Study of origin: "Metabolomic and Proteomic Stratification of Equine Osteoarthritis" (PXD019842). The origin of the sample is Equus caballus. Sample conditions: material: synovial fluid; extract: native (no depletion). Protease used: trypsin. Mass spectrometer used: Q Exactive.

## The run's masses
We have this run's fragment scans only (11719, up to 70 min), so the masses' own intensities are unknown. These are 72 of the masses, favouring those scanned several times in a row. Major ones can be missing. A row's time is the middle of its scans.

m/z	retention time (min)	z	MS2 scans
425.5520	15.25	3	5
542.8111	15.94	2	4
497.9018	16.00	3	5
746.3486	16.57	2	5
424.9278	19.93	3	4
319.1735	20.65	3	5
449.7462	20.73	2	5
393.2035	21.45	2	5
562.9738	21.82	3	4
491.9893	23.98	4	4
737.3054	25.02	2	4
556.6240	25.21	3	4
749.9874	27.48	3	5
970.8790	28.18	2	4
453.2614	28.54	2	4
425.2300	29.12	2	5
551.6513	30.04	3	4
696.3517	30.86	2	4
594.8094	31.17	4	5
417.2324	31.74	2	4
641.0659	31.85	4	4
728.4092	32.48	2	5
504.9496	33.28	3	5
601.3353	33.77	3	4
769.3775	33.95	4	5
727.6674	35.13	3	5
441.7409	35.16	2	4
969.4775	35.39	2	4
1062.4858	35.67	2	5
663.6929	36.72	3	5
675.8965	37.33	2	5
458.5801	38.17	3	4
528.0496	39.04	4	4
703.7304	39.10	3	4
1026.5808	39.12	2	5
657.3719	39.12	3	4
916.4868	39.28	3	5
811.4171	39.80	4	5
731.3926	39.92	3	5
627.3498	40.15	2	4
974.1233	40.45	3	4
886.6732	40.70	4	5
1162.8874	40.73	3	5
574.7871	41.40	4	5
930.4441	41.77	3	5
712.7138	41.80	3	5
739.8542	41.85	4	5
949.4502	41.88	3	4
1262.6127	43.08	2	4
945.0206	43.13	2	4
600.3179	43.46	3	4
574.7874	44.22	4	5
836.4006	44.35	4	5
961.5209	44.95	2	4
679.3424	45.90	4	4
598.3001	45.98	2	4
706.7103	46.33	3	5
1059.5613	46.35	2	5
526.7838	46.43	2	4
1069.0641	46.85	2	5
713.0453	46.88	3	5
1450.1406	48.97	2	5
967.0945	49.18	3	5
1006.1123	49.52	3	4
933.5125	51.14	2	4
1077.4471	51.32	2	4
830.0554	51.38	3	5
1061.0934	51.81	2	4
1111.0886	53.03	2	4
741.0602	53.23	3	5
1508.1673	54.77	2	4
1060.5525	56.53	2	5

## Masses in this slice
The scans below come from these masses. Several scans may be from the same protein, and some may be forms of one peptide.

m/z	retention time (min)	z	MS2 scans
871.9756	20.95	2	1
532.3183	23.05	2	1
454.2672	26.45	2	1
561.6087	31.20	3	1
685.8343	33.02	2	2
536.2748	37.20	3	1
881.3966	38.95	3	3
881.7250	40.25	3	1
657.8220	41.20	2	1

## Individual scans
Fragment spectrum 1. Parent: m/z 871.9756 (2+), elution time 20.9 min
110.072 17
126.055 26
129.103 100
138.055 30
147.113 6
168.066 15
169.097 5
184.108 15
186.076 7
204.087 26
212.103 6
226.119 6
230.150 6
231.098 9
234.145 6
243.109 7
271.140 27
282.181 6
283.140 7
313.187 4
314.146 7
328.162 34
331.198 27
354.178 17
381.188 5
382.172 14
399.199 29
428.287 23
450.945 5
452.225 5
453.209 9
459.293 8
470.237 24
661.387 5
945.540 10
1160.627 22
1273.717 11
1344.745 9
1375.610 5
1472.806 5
Best candidate: (cam)-VNGAAISQGVQTTKPSK - 0.55
Protein: Immmunoglobulin lambda light chain variable region (IGL, A0A0A1E6F3), if the peptide is right
What each peak is:
110.072 17 ?
126.055 26 ?
129.103 100 a1
138.055 30 ?
147.113 6 y1
168.066 15 ?
169.097 5 ?
184.108 15 ?
186.076 7 ?
204.087 26 ?
212.103 6 ?
226.119 6 ?
230.150 6 TK internal
231.098 9 ?
234.145 6 y2
243.109 7 NGA internal
271.140 27 b2
282.181 6 ?
283.140 7 ?
313.187 4 y3-H2O
314.146 7 NGAA internal
328.162 34 b3
331.198 27 y3
354.178 17 ?
381.188 5 b4-H2O
382.172 14 b4-NH3
399.199 29 b4
428.287 23 ?
450.945 5 ?
452.225 5 b5-H2O
453.209 9 b5-NH3
459.293 8 y4
470.237 24 b5
661.387 5 y6
945.540 10 y9
1160.627 22 y11
1273.717 11 y12
1344.745 9 y13
1375.610 5 ?
1472.806 5 y15

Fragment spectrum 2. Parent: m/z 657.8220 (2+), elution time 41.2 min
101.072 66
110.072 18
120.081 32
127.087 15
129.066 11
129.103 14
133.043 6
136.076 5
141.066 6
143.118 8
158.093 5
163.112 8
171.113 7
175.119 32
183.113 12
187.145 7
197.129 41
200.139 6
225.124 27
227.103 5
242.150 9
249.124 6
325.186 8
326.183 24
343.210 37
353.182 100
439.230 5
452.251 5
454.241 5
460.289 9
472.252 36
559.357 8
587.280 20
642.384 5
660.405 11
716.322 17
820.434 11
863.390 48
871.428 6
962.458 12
Best candidate: (pyro)-QIQVFEDEPAR - 0.99
Protein: Interleukin-1 receptor accessory protein (IL1RAP, F7AWQ9)
What each peak is:
101.072 66 Q immonium
110.072 18 ?
120.081 32 F immonium
127.087 15 ?
129.066 11 ?
129.103 14 ?
133.043 6 ?
136.076 5 ?
141.066 6 ?
143.118 8 ?
158.093 5 y1-NH3
163.112 8 ?
171.113 7 ?
175.119 32 y1
183.113 12 ?
187.145 7 ?
197.129 41 a2
200.139 6 ?
225.124 27 b2
227.103 5 EP internal
242.150 9 IQ internal
249.124 6 ?
325.186 8 a3
326.183 24 y3-NH3
343.210 37 y3
353.182 100 b3
439.230 5 ?
452.251 5 b4
454.241 5 y4-H2O
460.289 9 ?
472.252 36 y4
559.357 8 ?
587.280 20 y5
642.384 5 ?
660.405 11 ?
716.322 17 y6
820.434 11 ?
863.390 48 y7
871.428 6 ?
962.458 12 y8

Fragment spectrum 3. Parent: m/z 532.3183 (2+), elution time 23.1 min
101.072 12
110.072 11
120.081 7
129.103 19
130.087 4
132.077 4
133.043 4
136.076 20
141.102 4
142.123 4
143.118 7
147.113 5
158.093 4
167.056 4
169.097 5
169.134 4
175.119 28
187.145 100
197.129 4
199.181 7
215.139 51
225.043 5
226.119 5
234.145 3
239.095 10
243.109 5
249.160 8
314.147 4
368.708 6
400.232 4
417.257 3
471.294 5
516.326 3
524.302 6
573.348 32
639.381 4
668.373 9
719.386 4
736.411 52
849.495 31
Best candidate: TLIYGVNKR - 0.99
Protein: Immmunoglobulin lambda light chain variable region (IGL, A0A0A1E543)
What each peak is:
101.072 12 ?
110.072 11 ?
120.081 7 ?
129.103 19 ?
130.087 4 ?
132.077 4 ?
133.043 4 ?
136.076 20 Y immonium
141.102 4 ?
142.123 4 ?
143.118 7 ?
147.113 5 ?
158.093 4 y1-NH3
167.056 4 ?
169.097 5 ?
169.134 4 ?
175.119 28 y1
187.145 100 a2
197.129 4 b2-H2O
199.181 7 ?
215.139 51 b2
225.043 5 ?
226.119 5 ?
234.145 3 ?
239.095 10 ?
243.109 5 ?
249.160 8 ?
314.147 4 ?
368.708 6 y6++
400.232 4 y3-NH3
417.257 3 y3
471.294 5 ?
516.326 3 y4
524.302 6 ?
573.348 32 y5
639.381 4 ?
668.373 9 ?
719.386 4 y6-NH3
736.411 52 y6
849.495 31 y7

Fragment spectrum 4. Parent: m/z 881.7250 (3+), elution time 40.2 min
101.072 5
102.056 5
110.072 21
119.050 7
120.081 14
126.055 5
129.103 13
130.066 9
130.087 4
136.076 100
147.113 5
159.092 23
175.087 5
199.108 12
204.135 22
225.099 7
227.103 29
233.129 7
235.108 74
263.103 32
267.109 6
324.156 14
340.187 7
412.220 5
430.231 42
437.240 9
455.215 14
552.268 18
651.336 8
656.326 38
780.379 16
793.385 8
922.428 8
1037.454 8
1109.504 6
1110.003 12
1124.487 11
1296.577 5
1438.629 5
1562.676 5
Best candidate: DFYPPEIDVEWQSN(deam)EHPEPEGK - 0.99
Protein: Immunoglobulin heavy constant mu (IGHM, H9GZQ9)
What each peak is:
101.072 5 Q immonium
102.056 5 E immonium
110.072 21 H immonium
119.050 7 ?
120.081 14 F immonium
126.055 5 ?
129.103 13 y1-H2O
130.066 9 ?
130.087 4 y1-NH3
136.076 100 Y immonium
147.113 5 y1
159.092 23 W immonium
175.087 5 ?
199.108 12 PE-CO internal
204.135 22 y2
225.099 7 ?
227.103 29 PE internal
233.129 7 ?
235.108 74 a2
263.103 32 b2
267.109 6 EH internal
324.156 14 PPE internal
340.187 7 PEI internal
412.220 5 y4-H2O
430.231 42 y4
437.240 9 PPEI internal
455.215 14 PEID internal
552.268 18 PPEID internal
651.336 8 PPEIDV internal
656.326 38 y6
780.379 16 ?
793.385 8 y7
922.428 8 y8
1037.454 8 y9
1109.504 6 y19++
1110.003 12 y19++ 13C
1124.487 11 y10
1296.577 5 ?
1438.629 5 y12
1562.676 5 ?

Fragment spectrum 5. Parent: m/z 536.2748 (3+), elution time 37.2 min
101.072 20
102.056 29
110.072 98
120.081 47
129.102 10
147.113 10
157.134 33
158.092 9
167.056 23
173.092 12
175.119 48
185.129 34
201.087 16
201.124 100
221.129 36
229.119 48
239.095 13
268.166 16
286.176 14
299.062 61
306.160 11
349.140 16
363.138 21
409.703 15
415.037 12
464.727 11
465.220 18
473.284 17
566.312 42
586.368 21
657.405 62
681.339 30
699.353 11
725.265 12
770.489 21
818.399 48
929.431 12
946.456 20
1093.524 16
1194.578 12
Best candidate: VEALTFQHDFLMR - 0.99
Protein: Angiotensinogen (AGT, F6W4R2)
What each peak is:
101.072 20 Q immonium
102.056 29 E immonium
110.072 98 H immonium
120.081 47 F immonium
129.102 10 ?
147.113 10 ?
157.134 33 AL-CO internal
158.092 9 y1-NH3
167.056 23 ?
173.092 12 EA-CO internal
175.119 48 y1
185.129 34 AL internal
201.087 16 EA internal
201.124 100 a2
221.129 36 ?
229.119 48 b2
239.095 13 ?
268.166 16 ALT-H2O internal
286.176 14 ALT internal
299.062 61 ?
306.160 11 y2
349.140 16 ?
363.138 21 ?
409.703 15 y6++
415.037 12 ?
464.727 11 y7-H2O++
465.220 18 y7-NH3++
473.284 17 ?
566.312 42 y4
586.368 21 ?
657.405 62 ?
681.339 30 y5
699.353 11 ?
725.265 12 ?
770.489 21 ?
818.399 48 y6
929.431 12 y7-NH3
946.456 20 y7
1093.524 16 y8
1194.578 12 y9

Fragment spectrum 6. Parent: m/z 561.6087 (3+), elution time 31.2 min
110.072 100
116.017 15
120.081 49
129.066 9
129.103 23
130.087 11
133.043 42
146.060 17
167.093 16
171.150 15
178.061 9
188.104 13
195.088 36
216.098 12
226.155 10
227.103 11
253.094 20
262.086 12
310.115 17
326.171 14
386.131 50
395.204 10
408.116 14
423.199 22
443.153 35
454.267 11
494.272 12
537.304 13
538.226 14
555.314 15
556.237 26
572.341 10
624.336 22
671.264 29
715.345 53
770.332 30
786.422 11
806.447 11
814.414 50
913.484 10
Best candidate: KPEVTC(cam)VVVDLGHDD - 0.99
Protein: Immunoglobulin heavy constant mu (IGHM, H9GZQ9)
What each peak is:
110.072 100 H immonium
116.017 15 ?
120.081 49 ?
129.066 9 ?
129.103 23 ?
130.087 11 ?
133.043 42 C(cam) immonium
146.060 17 ?
167.093 16 GH-CO internal
171.150 15 ?
178.061 9 ?
188.104 13 ?
195.088 36 GH internal
216.098 12 ?
226.155 10 b2
227.103 11 PE internal
253.094 20 HD internal
262.086 12 TC(cam) internal
310.115 17 GHD internal
326.171 14 PEV internal
386.131 50 y3
395.204 10 ?
408.116 14 ?
423.199 22 DLGH internal
443.153 35 y4
454.267 11 b4
494.272 12 ?
537.304 13 b5-H2O
538.226 14 y5-H2O
555.314 15 b5
556.237 26 y5
572.341 10 ?
624.336 22 ?
671.264 29 y6
715.345 53 b6
770.332 30 y7
786.422 11 a7
806.447 11 ?
814.414 50 b7
913.484 10 b8

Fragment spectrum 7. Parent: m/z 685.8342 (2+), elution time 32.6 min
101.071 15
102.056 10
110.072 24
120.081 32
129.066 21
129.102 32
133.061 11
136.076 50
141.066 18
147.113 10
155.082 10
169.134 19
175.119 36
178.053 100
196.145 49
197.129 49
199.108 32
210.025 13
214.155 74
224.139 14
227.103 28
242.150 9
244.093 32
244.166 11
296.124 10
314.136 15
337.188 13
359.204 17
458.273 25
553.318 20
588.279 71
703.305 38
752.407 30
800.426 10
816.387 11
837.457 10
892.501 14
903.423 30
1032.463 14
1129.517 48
Best candidate: QLPESLN(deam)SYYR - 0.99
Protein: Ceruloplasmin (CP, F6PQ46)
What each peak is:
101.071 15 a1
102.056 10 E immonium
110.072 24 ?
120.081 32 ?
129.066 21 ?
129.102 32 ?
133.061 11 ?
136.076 50 Y immonium
141.066 18 ?
147.113 10 ?
155.082 10 ?
169.134 19 ?
175.119 36 y1
178.053 100 ?
196.145 49 ?
197.129 49 ?
199.108 32 ?
210.025 13 ?
214.155 74 a2
224.139 14 b2-H2O
227.103 28 ?
242.150 9 b2
244.093 32 ?
244.166 11 ?
296.124 10 PES-H2O internal
314.136 15 PES internal
337.188 13 ?
359.204 17 ?
458.273 25 ?
553.318 20 ?
588.279 71 y4
703.305 38 y5
752.407 30 ?
800.426 10 ?
816.387 11 y6
837.457 10 ?
892.501 14 ?
903.423 30 y7
1032.463 14 y8
1129.517 48 y9

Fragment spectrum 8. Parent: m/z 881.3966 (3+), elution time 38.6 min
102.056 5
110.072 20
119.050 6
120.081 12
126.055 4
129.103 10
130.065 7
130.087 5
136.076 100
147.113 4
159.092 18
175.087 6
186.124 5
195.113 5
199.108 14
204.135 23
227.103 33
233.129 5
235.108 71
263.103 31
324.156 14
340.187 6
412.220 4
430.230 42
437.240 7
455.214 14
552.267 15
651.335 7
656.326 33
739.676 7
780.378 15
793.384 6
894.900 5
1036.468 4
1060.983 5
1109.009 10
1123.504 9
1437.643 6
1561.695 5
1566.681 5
Compared with scan 4, this peptide measures about 0.99 Da lighter. The peaks in common include that scan's b2, y1, y2, y4, y6 and y7. Shifted by that mass, divided by the ion's charge: that scan's y9 to 1036.468, y10 to 1123.504, y12 to 1437.643, y19++ to 1109.009.
Best candidate: DFYPPEIDVEWQSNEHPEPEGK - 0.99
Protein: Immunoglobulin heavy constant mu (IGHM, H9GZQ9)
What each peak is:
102.056 5 E immonium
110.072 20 H immonium
119.050 6 ?
120.081 12 F immonium
126.055 4 ?
129.103 10 y1-H2O
130.065 7 ?
130.087 5 y1-NH3
136.076 100 Y immonium
147.113 4 y1
159.092 18 W immonium
175.087 6 ?
186.124 5 y2-H2O
195.113 5 PP internal
199.108 14 PE-CO internal
204.135 23 y2
227.103 33 PE internal
233.129 5 ?
235.108 71 a2
263.103 31 b2
324.156 14 PPE internal
340.187 6 PEI internal
412.220 4 y4-H2O
430.230 42 y4
437.240 7 PPEI internal
455.214 14 PEID internal
552.267 15 PPEID internal
651.335 7 PPEIDV internal
656.326 33 y6
739.676 7 y19+++
780.378 15 ?
793.384 6 y7
894.900 5 ?
1036.468 4 y9
1060.983 5 ?
1109.009 10 y19++
1123.504 9 y10
1437.643 6 y12
1561.695 5 ?
1566.681 5 y13

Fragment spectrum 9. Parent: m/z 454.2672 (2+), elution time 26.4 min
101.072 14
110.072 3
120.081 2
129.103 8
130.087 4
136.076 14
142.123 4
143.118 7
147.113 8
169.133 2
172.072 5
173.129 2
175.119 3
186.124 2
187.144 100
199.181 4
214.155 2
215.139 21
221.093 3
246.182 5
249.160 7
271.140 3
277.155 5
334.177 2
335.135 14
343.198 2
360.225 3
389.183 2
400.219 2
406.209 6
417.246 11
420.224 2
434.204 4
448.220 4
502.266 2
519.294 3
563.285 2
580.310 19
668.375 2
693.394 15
Compared with scan 3, this peptide measures about 156.10 Da lighter. Recurring here: that scan's b2. Moved by the same mass: that scan's y4 to 360.225 (y3 here), y5 to 417.246 (y4 here), y6 to 580.310 (y5 here), y7 to 693.394 (y6 here).
Best candidate: TLIYGVNK - 0.95
Protein: Immmunoglobulin lambda light chain variable region (IGL, A0A0A1E543)
What each peak is:
101.072 14 ?
110.072 3 ?
120.081 2 ?
129.103 8 y1-H2O
130.087 4 y1-NH3
136.076 14 Y immonium
142.123 4 ?
143.118 7 ?
147.113 8 y1
169.133 2 ?
172.072 5 ?
173.129 2 ?
175.119 3 ?
186.124 2 ?
187.144 100 a2
199.181 4 ?
214.155 2 ?
215.139 21 b2
221.093 3 YG internal
246.182 5 ?
249.160 7 IY-CO internal
271.140 3 GVN internal
277.155 5 IY internal
334.177 2 IYG internal
335.135 14 ?
343.198 2 y3-NH3
360.225 3 y3
389.183 2 ?
400.219 2 y4-NH3
406.209 6 ?
417.246 11 y4
420.224 2 ?
434.204 4 YGVN internal
448.220 4 ?
502.266 2 ?
519.294 3 ?
563.285 2 y5-NH3
580.310 19 y5
668.375 2 ?
693.394 15 y6

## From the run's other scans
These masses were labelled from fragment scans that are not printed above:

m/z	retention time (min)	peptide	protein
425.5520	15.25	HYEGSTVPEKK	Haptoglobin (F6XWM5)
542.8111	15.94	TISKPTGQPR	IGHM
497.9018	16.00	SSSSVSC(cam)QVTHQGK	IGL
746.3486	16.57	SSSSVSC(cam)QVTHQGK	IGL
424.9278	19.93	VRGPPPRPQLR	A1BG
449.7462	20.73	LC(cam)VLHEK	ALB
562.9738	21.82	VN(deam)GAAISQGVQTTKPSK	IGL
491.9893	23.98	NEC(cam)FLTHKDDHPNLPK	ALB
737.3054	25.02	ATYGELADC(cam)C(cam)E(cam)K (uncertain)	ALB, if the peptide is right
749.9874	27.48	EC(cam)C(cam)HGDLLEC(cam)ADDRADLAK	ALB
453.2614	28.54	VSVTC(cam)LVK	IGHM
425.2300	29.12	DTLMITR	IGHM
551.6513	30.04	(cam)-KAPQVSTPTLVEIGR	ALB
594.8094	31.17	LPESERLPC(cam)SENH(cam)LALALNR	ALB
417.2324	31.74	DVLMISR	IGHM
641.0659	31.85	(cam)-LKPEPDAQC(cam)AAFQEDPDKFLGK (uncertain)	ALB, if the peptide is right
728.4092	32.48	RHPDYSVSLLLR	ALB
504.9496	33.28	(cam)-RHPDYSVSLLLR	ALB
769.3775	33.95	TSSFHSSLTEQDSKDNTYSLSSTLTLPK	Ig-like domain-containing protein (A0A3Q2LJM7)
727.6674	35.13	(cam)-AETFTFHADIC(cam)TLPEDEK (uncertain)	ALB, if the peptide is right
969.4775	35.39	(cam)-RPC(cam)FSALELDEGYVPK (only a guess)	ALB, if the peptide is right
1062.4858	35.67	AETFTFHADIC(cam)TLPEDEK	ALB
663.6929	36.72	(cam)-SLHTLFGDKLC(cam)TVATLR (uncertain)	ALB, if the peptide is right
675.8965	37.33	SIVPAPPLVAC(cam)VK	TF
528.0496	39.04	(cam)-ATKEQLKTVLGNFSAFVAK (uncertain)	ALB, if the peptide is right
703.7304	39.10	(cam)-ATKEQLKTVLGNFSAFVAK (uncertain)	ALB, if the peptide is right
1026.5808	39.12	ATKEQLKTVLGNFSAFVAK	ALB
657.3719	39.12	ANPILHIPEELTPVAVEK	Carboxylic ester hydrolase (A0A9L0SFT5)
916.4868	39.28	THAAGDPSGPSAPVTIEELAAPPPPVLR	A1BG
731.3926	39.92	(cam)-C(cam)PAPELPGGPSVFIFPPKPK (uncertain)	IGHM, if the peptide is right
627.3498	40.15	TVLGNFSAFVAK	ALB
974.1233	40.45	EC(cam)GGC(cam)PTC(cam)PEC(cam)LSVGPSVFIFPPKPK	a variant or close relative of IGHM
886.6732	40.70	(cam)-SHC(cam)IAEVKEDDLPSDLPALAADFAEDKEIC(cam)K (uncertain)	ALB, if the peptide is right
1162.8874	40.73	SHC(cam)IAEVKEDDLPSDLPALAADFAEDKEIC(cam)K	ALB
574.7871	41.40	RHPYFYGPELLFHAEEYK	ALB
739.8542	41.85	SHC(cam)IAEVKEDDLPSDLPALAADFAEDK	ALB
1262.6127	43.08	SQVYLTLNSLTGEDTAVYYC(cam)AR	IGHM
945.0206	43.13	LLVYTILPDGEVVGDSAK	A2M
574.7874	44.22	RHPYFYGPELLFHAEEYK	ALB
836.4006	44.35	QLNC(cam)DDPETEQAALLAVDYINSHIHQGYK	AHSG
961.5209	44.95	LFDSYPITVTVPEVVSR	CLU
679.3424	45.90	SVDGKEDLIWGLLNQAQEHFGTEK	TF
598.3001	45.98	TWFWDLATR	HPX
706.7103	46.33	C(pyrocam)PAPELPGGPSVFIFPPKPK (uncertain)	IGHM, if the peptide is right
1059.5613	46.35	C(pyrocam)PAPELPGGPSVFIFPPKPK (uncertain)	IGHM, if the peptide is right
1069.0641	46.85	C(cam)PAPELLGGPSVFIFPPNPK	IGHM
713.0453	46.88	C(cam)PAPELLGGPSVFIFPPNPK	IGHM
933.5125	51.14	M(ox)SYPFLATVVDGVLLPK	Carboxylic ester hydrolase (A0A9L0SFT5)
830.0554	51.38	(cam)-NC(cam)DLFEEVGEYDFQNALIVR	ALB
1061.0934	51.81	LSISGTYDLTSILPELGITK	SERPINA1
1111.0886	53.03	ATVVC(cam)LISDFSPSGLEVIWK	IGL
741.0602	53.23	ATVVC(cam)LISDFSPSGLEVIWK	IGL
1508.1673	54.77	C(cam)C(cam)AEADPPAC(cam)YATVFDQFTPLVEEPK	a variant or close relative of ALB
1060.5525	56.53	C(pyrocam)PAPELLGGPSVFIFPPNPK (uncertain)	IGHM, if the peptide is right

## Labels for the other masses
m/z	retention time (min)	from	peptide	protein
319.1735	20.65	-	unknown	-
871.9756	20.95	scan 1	(cam)-VNGAAISQGVQTTKPSK (uncertain)	IGL, if the peptide is right
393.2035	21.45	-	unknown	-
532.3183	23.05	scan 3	TLIYGVNKR	IGL
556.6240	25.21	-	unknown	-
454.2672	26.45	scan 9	TLIYGVNK	IGL
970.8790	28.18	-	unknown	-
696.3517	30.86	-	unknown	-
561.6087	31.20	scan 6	KPEVTC(cam)VVVDLGHDD	IGHM
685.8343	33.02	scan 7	QLPESLN(deam)SYYR	Ceruloplasmin (F6PQ46)
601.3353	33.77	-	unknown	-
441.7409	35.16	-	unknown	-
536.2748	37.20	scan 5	VEALTFQHDFLMR	AGT
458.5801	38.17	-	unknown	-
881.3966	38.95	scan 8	DFYPPEIDVEWQSNEHPEPEGK	IGHM
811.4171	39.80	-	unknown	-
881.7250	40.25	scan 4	DFYPPEIDVEWQSN(deam)EHPEPEGK	IGHM
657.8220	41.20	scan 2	(pyro)-QIQVFEDEPAR	IL1RAP
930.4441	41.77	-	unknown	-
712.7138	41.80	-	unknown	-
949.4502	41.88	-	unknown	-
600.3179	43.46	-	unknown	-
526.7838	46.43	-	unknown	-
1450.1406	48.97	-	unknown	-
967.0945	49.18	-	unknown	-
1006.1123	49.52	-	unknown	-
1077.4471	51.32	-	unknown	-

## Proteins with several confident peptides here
- Scans 3 and 9: 2 peptides of Immmunoglobulin lambda light chain variable region (IGL, A0A0A1E543). These scans cover residues 66-74 of its 224 residues.
- Scans 4, 6 and 8: 2 peptides of Immunoglobulin heavy constant mu (IGHM, H9GZQ9). These scans cover residues 263-277 and 378-399 of its 525 residues.